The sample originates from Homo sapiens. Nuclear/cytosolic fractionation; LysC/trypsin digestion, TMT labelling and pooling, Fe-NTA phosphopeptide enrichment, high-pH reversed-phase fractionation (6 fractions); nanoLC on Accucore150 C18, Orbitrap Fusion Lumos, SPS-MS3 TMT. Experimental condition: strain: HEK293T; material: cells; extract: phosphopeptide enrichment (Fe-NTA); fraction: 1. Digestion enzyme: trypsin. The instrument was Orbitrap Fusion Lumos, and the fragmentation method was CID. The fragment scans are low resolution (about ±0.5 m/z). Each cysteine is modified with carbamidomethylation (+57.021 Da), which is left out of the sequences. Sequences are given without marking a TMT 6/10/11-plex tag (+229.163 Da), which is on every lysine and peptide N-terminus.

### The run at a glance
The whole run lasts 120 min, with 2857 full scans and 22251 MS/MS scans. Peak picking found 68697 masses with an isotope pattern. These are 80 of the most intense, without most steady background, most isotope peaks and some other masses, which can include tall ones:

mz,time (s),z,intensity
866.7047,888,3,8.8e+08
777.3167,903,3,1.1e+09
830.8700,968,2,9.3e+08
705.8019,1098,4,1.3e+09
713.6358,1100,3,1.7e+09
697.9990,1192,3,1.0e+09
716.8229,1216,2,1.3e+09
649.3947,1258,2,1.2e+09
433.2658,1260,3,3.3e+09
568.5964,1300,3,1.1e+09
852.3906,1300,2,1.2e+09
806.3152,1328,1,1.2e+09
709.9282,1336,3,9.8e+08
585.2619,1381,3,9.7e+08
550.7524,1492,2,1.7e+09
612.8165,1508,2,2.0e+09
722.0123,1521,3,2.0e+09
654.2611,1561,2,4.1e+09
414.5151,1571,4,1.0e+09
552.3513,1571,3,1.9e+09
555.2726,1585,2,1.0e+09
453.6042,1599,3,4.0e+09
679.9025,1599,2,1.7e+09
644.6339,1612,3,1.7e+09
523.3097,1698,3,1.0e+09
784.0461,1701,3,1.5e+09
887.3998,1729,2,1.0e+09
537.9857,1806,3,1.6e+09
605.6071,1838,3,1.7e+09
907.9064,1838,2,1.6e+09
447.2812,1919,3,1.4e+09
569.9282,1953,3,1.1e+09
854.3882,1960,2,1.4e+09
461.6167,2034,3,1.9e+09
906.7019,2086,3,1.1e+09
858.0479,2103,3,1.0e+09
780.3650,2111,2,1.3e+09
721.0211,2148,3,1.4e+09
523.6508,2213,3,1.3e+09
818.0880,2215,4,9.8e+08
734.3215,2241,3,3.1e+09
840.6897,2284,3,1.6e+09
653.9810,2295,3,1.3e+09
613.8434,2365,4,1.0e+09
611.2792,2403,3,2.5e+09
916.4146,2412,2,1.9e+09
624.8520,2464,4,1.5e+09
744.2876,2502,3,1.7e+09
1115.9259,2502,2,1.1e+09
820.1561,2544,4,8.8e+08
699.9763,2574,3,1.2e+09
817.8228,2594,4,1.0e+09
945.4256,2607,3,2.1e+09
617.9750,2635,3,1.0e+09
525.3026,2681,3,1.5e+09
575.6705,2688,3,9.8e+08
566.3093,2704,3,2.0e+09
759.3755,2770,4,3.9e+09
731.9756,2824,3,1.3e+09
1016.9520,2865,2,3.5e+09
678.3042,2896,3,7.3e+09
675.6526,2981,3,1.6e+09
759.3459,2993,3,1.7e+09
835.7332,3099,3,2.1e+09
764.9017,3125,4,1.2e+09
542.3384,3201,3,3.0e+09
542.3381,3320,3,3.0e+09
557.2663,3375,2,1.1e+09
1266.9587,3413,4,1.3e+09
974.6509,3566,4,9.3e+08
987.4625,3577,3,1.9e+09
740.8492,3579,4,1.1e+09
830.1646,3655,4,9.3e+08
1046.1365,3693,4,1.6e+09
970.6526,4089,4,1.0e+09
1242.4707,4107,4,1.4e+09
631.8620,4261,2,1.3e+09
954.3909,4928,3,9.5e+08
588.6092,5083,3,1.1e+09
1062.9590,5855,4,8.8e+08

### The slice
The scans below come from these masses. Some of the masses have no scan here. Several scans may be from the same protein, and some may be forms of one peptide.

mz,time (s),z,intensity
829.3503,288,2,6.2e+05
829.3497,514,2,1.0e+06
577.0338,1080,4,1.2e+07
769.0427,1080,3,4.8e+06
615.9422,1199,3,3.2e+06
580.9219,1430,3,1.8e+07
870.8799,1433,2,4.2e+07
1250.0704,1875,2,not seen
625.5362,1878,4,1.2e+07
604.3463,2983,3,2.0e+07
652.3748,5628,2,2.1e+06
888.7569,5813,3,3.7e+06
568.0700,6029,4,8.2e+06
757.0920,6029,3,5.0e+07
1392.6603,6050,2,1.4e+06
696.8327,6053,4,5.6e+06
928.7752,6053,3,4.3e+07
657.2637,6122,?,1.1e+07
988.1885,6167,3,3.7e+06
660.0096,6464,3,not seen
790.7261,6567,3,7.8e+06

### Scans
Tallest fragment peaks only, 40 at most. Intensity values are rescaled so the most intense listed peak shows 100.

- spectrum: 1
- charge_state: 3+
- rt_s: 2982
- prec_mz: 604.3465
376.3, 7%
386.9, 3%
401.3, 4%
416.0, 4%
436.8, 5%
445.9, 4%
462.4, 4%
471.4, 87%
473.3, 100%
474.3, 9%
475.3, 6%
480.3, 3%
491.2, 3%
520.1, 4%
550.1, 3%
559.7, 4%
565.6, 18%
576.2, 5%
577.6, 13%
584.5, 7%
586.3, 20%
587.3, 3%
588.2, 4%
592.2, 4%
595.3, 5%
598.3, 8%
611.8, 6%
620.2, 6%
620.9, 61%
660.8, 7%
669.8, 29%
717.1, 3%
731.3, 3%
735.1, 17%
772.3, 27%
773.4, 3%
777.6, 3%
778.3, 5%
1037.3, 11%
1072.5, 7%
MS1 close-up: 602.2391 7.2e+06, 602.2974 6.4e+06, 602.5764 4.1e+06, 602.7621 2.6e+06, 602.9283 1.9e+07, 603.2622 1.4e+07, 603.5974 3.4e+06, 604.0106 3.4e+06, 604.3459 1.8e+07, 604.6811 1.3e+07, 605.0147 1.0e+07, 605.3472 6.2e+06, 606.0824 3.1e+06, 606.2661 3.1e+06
Candidates:
1. KLTAS[Phospho]PSDPK | 0.98
Protein: Putative Polycomb group protein ASXL2 (ASXL2, Q76L83)
Assignments: 376.3 (y1), 386.9 (y5^2), 401.3 (b3^2), 436.8 (b4^2), 471.4 (b5-98^2), 473.3 (y2), 474.3 (y2+i), 588.2 (y3), 598.3 (p-18^3), 620.9 (b8-98^2), 669.8 (b8^2 or b9-98^2), 772.3 (y5)

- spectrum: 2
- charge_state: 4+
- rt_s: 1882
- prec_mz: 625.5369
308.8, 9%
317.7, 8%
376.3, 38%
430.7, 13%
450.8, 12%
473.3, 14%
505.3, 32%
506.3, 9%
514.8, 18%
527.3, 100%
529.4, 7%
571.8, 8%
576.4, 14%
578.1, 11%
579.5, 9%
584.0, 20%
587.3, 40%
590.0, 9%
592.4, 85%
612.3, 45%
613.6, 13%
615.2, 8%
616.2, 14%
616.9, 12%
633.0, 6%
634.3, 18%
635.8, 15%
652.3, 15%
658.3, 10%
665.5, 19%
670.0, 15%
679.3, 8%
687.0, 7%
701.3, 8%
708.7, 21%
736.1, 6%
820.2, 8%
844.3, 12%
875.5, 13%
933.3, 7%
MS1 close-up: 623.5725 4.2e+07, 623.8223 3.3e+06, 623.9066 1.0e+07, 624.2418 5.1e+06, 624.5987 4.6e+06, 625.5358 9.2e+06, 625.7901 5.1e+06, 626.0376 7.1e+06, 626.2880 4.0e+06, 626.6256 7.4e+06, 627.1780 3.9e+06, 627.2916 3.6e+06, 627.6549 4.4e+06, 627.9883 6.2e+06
Candidates:
1. EVAENQQNQS[Phospho]SDPEEEK | 0.65
2. EVAENQQNQSS[Phospho]DPEEEK | 0.30
The site of the modification is ambiguous.
Protein: Band 4.1-like protein 2 (EPB41L2, O43491)
Assignments (best match): 317.7 (y3^2), 376.3 (y1), 430.7 (y5^2), 505.3 (y2), 506.3 (y2+i), 529.4 (b3), 571.8 (b8^2), 615.2 (y8^2), 634.3 (y3), 635.8 (b9^2), 658.3 (b4), 679.3 (y9^2), 736.1 (y10^2), 933.3 (b14^2)

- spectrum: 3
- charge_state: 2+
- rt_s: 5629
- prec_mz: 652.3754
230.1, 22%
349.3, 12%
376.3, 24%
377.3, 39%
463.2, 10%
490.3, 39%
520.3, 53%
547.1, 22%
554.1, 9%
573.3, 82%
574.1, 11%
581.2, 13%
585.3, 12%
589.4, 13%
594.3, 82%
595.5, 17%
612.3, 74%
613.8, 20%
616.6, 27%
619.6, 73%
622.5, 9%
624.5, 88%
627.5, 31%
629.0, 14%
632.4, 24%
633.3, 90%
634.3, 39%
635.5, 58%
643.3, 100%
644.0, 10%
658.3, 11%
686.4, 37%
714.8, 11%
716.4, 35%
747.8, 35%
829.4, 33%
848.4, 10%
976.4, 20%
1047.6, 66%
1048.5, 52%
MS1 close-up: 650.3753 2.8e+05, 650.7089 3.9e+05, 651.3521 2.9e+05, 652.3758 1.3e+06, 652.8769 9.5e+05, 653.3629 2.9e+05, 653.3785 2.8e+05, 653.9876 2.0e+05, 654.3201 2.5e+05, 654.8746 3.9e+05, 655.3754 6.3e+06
Candidates:
1. FLT[Phospho]LGSK | 0.99
Protein: Band 4.1-like protein 2 (EPB41L2, O43491) (or a close relative)
Assignments: 349.3 (a1), 376.3 (y1), 377.3 (b1), 463.2 (y2), 490.3 (b2), 520.3 (y3), 573.3 (b3-98), 574.1 (b3-98+i), 633.3 (y4), 634.3 (y4+i), 686.4 (b4-98), 716.4 (y5-98), 829.4 (y6-98)

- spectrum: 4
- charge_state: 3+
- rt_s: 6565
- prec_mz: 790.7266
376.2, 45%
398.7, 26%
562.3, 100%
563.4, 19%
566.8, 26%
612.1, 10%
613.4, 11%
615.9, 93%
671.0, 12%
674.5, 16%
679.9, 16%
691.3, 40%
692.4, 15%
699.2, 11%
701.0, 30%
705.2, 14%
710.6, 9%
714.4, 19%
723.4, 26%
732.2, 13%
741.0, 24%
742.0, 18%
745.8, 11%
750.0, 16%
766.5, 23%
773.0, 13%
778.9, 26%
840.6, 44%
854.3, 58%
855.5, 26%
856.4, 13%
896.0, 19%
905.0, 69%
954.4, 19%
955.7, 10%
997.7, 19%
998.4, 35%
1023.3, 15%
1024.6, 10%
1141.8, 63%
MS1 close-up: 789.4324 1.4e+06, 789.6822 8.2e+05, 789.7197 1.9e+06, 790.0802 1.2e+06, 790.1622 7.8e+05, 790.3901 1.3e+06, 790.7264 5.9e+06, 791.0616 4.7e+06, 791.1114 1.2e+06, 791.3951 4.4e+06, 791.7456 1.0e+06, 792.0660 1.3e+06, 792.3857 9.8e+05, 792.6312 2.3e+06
Candidates:
1. IS[Phospho]LSPFSTTDSAYEWK | 0.40
2. ISLS[Phospho]PFSTTDSAYEWK | 0.40
The site of the modification is ambiguous.
Protein: Endoribonuclease Dicer (DICER1, Q9UPY3)
Assignments (best match): 376.2 (y1), 562.3 (y2), 563.4 (y2+i), 613.4 (b9-18^2), 674.5 (b11-98^2), 679.9 (b10^2), 691.3 (y3), 692.4 (y3+i), 714.4 (b11-18^2), 723.4 (b11^2), 750.0 (b12-18^2), 840.6 (b13^2), 854.3 (y4), 855.5 (y4+i), 896.0 (b14-18^2), 905.0 (b14^2), 954.4 (b6), 998.4 (b15^2)

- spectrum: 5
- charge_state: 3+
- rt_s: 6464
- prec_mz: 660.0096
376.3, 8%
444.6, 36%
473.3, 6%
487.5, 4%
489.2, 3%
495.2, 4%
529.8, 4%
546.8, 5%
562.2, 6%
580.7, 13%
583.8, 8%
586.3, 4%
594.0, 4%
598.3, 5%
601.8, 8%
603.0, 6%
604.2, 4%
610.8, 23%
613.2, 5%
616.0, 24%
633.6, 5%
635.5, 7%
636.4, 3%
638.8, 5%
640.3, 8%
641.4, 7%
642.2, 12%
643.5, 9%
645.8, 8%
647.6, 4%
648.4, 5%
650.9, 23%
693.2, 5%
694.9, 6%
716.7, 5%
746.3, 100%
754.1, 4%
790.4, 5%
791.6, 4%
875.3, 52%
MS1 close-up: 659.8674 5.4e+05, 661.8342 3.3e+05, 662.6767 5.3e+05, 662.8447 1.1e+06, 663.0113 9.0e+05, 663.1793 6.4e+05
Candidates:
1. DEASSVEVTWPDGK | 0.25
Protein: Cartilage acidic protein 1 (CRTAC1, Q9NQ79), if the peptide is right
Assignments: 376.3 (y1), 580.7 (y8^2)

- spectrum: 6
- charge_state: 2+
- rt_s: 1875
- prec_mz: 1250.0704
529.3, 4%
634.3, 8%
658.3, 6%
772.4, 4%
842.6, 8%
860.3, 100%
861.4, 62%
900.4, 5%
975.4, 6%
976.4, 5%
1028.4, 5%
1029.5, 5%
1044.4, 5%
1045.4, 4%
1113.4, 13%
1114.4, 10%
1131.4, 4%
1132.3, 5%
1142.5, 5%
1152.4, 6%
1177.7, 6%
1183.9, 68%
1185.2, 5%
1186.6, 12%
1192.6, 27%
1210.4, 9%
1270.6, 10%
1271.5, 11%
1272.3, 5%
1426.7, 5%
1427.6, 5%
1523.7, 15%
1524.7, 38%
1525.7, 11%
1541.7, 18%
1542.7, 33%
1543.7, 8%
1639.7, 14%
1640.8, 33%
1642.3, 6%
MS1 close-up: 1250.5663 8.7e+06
Candidates:
1. EVAENQQNQSS[Phospho]DPEEEK | 0.55
2. EVAENQQNQS[Phospho]SDPEEEK | 0.40
The site of the modification is ambiguous.
Protein: Band 4.1-like protein 2 (EPB41L2, O43491)
Assignments (best match): 529.3 (b3), 634.3 (y3), 658.3 (b4), 772.4 (b5), 860.3 (y5), 861.4 (y5+i), 900.4 (b6), 975.4 (y6), 1028.4 (b7), 1044.4 (y7-98), 1131.4 (y8-98), 1270.6 (b9), 1426.7 (b11-98), 1427.6 (b11-98+i), 1524.7 (b11), 1525.7 (b11+i), 1541.7 (b12-98), 1639.7 (b12)

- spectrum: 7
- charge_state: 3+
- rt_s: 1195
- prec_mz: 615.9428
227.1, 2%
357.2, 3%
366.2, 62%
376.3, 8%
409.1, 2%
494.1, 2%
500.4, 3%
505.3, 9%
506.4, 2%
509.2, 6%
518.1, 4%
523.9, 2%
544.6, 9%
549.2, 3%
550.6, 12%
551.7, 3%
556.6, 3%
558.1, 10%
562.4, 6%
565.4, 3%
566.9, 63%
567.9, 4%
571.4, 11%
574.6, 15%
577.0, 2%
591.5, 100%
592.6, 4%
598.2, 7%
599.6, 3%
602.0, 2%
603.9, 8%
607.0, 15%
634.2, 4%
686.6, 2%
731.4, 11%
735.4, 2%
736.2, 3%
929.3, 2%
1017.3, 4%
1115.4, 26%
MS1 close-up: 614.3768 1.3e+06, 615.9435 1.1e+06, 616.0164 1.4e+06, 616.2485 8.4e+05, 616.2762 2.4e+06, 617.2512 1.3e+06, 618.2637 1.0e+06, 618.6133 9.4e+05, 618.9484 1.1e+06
Candidates:
1. SNDS[Phospho]TDGEPEEK | 0.65
2. S[Phospho]NDSTDGEPEEK | 0.20
3. SNDST[Phospho]DGEPEEK | 0.10
The site of the modification is ambiguous.
Protein: TATA-binding protein-associated factor 172 (BTAF1, O14981)
Assignments (best match): 366.2 (y4^2), 376.3 (y1), 494.1 (b7^2), 505.3 (y2), 506.4 (y2+i), 509.2 (b8-98^2), 549.2 (b8-18^2), 558.1 (b8^2 or b9-98^2), 566.9 (y8^2), 602.0 (y9-98^2), 607.0 (b9^2), 731.4 (y4), 929.3 (b6), 1115.4 (b8)

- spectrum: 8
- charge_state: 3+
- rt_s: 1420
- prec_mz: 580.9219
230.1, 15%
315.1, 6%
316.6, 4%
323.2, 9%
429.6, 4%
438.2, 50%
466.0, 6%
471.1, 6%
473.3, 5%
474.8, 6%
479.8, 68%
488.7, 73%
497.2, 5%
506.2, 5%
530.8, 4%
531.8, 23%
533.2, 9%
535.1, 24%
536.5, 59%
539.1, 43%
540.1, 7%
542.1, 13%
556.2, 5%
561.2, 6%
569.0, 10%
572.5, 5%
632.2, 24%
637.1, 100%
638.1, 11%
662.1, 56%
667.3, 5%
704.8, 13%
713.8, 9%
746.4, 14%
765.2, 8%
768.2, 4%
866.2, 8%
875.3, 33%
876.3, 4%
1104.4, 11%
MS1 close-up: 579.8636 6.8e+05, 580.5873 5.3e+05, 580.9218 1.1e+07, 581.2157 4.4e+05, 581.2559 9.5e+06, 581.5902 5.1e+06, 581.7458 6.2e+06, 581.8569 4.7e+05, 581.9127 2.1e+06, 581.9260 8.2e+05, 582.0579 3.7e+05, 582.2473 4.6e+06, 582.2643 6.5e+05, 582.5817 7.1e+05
Candidates:
1. TSDVNETQPPQS[Phospho]E | 0.99
Protein: Myosin-10 (MYH10, P35580)
Assignments: 315.1 (y2), 316.6 (b4^2), 438.2 (b6^2), 479.8 (b7-18^2), 488.7 (b7^2), 533.2 (b3), 539.1 (y5-98), 632.2 (b4), 637.1 (y5), 638.1 (y5+i), 667.3 (y6-98), 704.8 (b11-18^2), 713.8 (b11^2), 746.4 (b5), 765.2 (y6), 768.2 (y7-98), 866.2 (y7), 875.3 (b6), 876.3 (b6+i), 1104.4 (b8)

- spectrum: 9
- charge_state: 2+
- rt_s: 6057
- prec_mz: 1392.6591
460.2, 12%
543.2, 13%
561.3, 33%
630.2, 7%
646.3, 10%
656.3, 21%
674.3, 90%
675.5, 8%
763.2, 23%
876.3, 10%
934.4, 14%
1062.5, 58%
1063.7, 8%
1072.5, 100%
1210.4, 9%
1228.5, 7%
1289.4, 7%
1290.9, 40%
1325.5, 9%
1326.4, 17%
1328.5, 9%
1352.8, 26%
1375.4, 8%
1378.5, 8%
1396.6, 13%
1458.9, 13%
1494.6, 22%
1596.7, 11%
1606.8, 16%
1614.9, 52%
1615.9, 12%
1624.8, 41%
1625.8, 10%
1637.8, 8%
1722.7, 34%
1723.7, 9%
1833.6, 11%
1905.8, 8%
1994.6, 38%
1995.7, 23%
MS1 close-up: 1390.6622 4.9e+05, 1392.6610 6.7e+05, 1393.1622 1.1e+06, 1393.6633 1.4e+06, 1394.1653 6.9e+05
Candidates:
1. VMTIPYQPMPASS[Phospho]PVICAGGQDR | 0.90
2. VMTIPYQPMPAS[Phospho]SPVICAGGQDR | 0.10
The site of the modification is ambiguous.
Protein: Poly(rC)-binding protein 1 (PCBP1, Q15365)
Assignments (best match): 460.2 (b2), 543.2 (b3-18), 561.3 (b3), 646.3 (a4), 656.3 (b4-18), 674.3 (b4), 675.5 (b4+i), 763.2 (y7), 876.3 (y8), 934.4 (b6), 1062.5 (b7), 1063.7 (y20-98^2), 1072.5 (y10), 1228.5 (y12-98), 1290.9 (b9), 1326.4 (y12), 1396.6 (y14-98), 1458.9 (b11), 1494.6 (y14), 1614.9 (b13-98), 1615.9 (b13-98+i), 1624.8 (y16-98), 1722.7 (y16), 1723.7 (y16+i), 1833.6 (y17-17)

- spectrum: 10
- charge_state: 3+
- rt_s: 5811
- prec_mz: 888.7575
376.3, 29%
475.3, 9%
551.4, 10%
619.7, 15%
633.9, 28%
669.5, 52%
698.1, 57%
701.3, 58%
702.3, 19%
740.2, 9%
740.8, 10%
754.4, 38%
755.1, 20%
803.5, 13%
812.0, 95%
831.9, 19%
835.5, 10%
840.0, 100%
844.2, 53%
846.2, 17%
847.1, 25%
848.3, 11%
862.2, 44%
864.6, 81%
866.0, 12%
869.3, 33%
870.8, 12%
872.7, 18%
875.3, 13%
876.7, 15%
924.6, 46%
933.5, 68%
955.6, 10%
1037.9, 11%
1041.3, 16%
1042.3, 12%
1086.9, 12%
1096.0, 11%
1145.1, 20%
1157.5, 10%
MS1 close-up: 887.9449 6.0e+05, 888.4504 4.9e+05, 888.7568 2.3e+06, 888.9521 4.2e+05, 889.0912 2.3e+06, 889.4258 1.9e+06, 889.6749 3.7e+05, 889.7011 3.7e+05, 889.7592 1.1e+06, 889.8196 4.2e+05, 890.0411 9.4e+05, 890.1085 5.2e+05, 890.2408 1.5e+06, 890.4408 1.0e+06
Candidates:
1. FAMMHGGTGFAGIDSSS[Phospho]PEVK | 0.65
2. FAMMHGGTGFAGIDS[Phospho]SSPEVK | 0.25
3. FAMMHGGTGFAGIDSS[Phospho]SPEVK | 0.10
The site of the modification is ambiguous.
Protein: Poly(rC)-binding protein 1 (PCBP1, Q15365)
Assignments (best match): 376.3 (y1), 475.3 (y2), 633.9 (b10^2), 669.5 (b11^2), 698.1 (b12^2), 701.3 (y4), 702.3 (y4+i), 754.4 (b13^2), 812.0 (b14^2), 831.9 (y15-98^2), 847.1 (b5), 933.5 (b17-98^2), 955.6 (y6), 1145.1 (b20^2), 1157.5 (y8)

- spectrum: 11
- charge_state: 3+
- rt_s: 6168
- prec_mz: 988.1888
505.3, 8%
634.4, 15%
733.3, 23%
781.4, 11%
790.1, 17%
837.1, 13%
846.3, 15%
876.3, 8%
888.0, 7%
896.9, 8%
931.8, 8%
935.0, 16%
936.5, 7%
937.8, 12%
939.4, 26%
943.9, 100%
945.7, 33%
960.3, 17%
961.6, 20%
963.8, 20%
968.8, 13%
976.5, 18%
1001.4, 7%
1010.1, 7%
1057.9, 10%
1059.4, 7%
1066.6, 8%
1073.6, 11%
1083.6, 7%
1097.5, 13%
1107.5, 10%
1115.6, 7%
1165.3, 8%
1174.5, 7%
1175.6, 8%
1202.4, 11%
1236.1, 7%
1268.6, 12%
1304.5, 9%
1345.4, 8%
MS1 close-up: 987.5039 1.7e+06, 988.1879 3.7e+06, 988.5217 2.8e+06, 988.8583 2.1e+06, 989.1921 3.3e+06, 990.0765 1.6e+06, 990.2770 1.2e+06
Candidates:
1. ITPLSLQTQGSS[Phospho]HETLNIVEEK | 0.50
2. ITPLSLQTQGS[Phospho]SHETLNIVEEK | 0.35
3. IT[Phospho]PLSLQTQGSSHETLNIVEEK | 0.05
The site of the modification is ambiguous.
Protein: Band 4.1-like protein 2 (EPB41L2, O43491)
Assignments (best match): 505.3 (y2), 634.4 (y3), 733.3 (y4), 781.4 (b13-98^2), 846.3 (y5), 876.3 (y13^2), 936.5 (b15-18^2), 945.7 (b15^2), 960.3 (y6), 1010.1 (b17-98^2), 1059.4 (b17^2), 1073.6 (y7), 1083.6 (b8), 1115.6 (b18^2), 1165.3 (b19^2), 1174.5 (y8), 1268.6 (b10)

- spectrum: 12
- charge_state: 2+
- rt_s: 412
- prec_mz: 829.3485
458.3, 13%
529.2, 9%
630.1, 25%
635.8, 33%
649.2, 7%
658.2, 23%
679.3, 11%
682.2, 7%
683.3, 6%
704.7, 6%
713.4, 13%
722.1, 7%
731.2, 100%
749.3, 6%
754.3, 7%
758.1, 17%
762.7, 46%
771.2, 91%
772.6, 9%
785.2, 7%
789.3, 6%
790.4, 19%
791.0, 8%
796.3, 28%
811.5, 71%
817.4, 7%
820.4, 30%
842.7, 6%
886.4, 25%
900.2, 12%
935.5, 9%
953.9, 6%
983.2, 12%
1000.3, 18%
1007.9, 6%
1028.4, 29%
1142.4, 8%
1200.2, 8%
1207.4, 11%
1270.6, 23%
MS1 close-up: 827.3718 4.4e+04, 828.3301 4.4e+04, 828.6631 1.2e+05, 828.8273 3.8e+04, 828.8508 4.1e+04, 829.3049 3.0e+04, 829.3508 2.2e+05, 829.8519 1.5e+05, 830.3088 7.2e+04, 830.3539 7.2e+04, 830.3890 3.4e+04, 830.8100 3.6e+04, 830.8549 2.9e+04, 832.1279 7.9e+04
Candidates:
1. EVAENQQNQSS[Phospho]D | 0.90
2. EVAENQQNQS[Phospho]SD | 0.10
The site of the modification is ambiguous.
Protein: Band 4.1-like protein 2 (EPB41L2, O43491)
Assignments (best match): 458.3 (b2), 529.2 (b3), 630.1 (y5), 658.2 (b4), 754.3 (b5-18), 758.1 (y6), 772.6 (b5), 820.4 (p-18^2), 886.4 (y7), 900.2 (b6), 983.2 (y8-17), 1000.3 (y8), 1028.4 (b7), 1142.4 (b8), 1200.2 (y10), 1270.6 (b9)

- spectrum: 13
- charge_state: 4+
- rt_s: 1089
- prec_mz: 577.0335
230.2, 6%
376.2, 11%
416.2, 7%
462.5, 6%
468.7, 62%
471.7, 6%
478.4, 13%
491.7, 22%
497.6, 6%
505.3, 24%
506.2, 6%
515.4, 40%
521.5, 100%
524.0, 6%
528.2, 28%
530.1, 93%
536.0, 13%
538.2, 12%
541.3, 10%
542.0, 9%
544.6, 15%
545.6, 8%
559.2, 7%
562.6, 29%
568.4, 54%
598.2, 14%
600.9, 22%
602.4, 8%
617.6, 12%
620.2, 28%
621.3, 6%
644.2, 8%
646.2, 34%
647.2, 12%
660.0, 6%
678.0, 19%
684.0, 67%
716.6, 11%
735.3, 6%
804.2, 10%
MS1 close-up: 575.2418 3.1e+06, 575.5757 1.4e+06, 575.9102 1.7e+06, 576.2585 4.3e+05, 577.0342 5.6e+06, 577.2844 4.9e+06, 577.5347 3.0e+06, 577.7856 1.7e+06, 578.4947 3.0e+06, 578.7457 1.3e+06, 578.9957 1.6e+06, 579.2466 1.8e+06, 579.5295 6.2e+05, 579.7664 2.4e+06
Candidates:
1. GETEERKDS[Phospho]DDEK | 0.85
2. GET[Phospho]EERKDSDDEK | 0.10
The site of the modification is ambiguous.
Protein: GTPase-activating protein and VPS9 domain-containing protein 1 (GAPVD1, Q14C86)
Assignments (best match): 376.2 (y1), 416.2 (b2), 468.7 (b8^3), 505.3 (y2), 506.2 (y2+i), 521.5 (y9-98^3), 530.1 (b10-98^3), 568.4 (b11-98^3), 602.4 (y3-18), 620.2 (y3), 621.3 (y3+i), 646.2 (b4), 647.2 (b4+i), 735.3 (y4), 804.2 (y5-98)

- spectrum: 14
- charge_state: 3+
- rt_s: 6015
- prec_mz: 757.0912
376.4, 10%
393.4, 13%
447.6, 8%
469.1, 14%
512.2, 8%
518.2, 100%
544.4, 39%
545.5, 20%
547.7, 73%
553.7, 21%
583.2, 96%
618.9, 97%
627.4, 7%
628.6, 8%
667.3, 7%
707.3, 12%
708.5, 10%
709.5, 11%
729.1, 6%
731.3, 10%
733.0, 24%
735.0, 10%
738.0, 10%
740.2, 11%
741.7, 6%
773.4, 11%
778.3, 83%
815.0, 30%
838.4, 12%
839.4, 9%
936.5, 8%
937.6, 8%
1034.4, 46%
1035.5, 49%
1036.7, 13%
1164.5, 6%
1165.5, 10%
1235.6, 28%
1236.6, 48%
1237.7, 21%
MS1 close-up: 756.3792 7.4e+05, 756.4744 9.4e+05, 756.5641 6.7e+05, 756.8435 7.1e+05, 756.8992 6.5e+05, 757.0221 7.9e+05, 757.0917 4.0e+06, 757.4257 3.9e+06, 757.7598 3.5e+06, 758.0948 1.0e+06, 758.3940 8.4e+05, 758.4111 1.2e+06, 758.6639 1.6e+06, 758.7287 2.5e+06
Candidates:
1. ISSTLYQAAAPVLT[Phospho]PAK | 0.99
Protein: Dolichyl-diphosphooligosaccharide--protein glycosyltransferase subunit KCP2 (KRTCAP2, Q8N6L1)
Assignments: 376.4 (y1), 469.1 (y6^2 or y7-98^2), 518.2 (y7^2), 544.4 (y3), 547.7 (b8^2), 553.7 (y8^2), 583.2 (b9^2), 627.4 (y4-98), 667.3 (b11^2), 707.3 (y4-18 or b12-18^2), 731.3 (b5), 740.2 (y5-98), 773.4 (b13^2), 815.0 (b14-98^2), 838.4 (y5), 936.5 (y7-98), 937.6 (y6), 1034.4 (y7), 1164.5 (b9), 1235.6 (b10)

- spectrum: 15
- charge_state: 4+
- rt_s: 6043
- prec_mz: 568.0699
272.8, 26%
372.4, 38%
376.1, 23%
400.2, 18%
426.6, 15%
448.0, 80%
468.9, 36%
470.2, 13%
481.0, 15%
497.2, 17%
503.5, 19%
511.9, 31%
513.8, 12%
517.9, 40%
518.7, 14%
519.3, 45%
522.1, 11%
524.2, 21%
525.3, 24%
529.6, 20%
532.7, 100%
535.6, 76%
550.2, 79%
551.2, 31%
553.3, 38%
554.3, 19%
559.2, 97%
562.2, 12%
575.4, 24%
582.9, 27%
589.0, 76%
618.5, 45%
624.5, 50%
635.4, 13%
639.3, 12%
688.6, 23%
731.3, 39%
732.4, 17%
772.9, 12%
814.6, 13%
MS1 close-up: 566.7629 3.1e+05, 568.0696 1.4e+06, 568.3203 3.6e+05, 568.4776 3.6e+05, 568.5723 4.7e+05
The same neutral mass as scan 14, in a different charge state and at about the same time. The peaks in common include scan 14's b5, b9^2, y1, y7^2 and y8^2.
Candidates:
1. ISSTLYQAAAPVLT[Phospho]PAK | 0.99
Protein: Dolichyl-diphosphooligosaccharide--protein glycosyltransferase subunit KCP2 (KRTCAP2, Q8N6L1)
Assignments: 272.8 (y3^2), 376.1 (y1), 517.9 (y7^2), 553.3 (y8^2), 575.4 (y10-98^2), 582.9 (b9^2), 589.0 (y9^2), 618.5 (b10^2), 624.5 (y10^2), 639.3 (y11-98^2), 688.6 (y11^2), 731.3 (b5), 732.4 (b5+i), 772.9 (b13^2), 814.6 (b14-98^2)

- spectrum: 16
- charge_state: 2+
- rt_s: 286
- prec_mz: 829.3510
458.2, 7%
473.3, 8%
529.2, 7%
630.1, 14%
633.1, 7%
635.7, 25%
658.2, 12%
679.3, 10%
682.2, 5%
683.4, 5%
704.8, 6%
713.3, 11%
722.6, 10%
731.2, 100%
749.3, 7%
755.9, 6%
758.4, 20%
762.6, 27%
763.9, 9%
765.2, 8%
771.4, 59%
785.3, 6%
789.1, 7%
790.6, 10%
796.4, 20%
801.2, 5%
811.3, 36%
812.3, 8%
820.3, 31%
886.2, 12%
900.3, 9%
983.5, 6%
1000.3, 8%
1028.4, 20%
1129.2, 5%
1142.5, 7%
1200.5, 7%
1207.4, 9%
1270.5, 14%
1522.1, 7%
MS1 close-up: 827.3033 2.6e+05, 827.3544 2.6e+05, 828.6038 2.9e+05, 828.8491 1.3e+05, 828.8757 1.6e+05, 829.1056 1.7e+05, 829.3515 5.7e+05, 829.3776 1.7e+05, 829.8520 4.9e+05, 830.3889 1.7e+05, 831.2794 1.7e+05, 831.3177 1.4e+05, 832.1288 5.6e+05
Same precursor as scan 12, but 2 min earlier. Recurring here: scan 12's b6, b7, b8, b9, y5, y7, y8 and y10.
Candidates:
1. EVAENQQNQSS[Phospho]D | 0.90
2. EVAENQQNQS[Phospho]SD | 0.05
The site of the modification is ambiguous.
Protein: Band 4.1-like protein 2 (EPB41L2, O43491)
Assignments (best match): 458.2 (b2), 529.2 (b3), 630.1 (y5), 658.2 (b4), 820.3 (p-18^2), 886.2 (y7), 900.3 (b6), 1000.3 (y8), 1028.4 (b7), 1129.2 (y9), 1142.5 (b8), 1200.5 (y10), 1270.5 (b9)

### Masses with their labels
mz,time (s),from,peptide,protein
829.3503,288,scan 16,EVAENQQNQSS[Phospho]D (site uncertain),EPB41L2
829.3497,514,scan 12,EVAENQQNQSS[Phospho]D (site uncertain),EPB41L2
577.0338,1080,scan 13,GETEERKDS[Phospho]DDEK (site uncertain),GAPVD1
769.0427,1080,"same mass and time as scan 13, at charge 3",GETEERKDS[Phospho]DDEK (site uncertain),GAPVD1
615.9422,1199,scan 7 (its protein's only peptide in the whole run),SNDS[Phospho]TDGEPEEK (site uncertain),BTAF1 (rests on one peptide)
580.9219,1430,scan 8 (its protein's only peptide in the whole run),TSDVNETQPPQS[Phospho]E,MYH10 (rests on one peptide)
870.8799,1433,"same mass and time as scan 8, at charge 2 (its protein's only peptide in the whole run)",TSDVNETQPPQS[Phospho]E,MYH10 (rests on one peptide)
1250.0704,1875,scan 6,EVAENQQNQSS[Phospho]DPEEEK (site uncertain),EPB41L2
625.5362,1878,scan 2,EVAENQQNQS[Phospho]SDPEEEK (site uncertain),EPB41L2
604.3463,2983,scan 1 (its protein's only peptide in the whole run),KLTAS[Phospho]PSDPK,ASXL2 (rests on one peptide)
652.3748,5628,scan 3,FLT[Phospho]LGSK,EPB41L2 (or a close relative)
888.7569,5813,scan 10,FAMMHGGTGFAGIDSSS[Phospho]PEVK (site uncertain),PCBP1
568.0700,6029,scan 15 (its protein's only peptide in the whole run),ISSTLYQAAAPVLT[Phospho]PAK,KRTCAP2 (rests on one peptide)
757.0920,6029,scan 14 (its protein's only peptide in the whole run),ISSTLYQAAAPVLT[Phospho]PAK,KRTCAP2 (rests on one peptide)
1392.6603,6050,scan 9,VMTIPYQPMPASS[Phospho]PVICAGGQDR (site uncertain),PCBP1
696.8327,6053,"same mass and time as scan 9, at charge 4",VMTIPYQPMPASS[Phospho]PVICAGGQDR (site uncertain),PCBP1
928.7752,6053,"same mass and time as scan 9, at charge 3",VMTIPYQPMPASS[Phospho]PVICAGGQDR (site uncertain),PCBP1
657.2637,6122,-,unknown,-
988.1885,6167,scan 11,ITPLSLQTQGSS[Phospho]HETLNIVEEK (site uncertain),EPB41L2
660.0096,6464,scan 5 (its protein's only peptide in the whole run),DEASSVEVTWPDGK (only a guess),"CRTAC1, if the peptide is right (rests on one peptide)"
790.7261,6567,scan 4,IS[Phospho]LSPFSTTDSAYEWK (site uncertain),DICER1

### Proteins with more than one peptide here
- Scans 2, 3, 6, 11, 12 and 16: 4 peptides of Band 4.1-like protein 2 (EPB41L2, O43491). These scans cover residues 29-45, 508-514 and 672-693 of its 1005 residues. 1 of the peptides could also come from a close relative.
- Scans 9 and 10: 2 peptides of Poly(rC)-binding protein 1 (PCBP1, Q15365). These scans cover residues 178-200 and 248-268 of its 356 residues.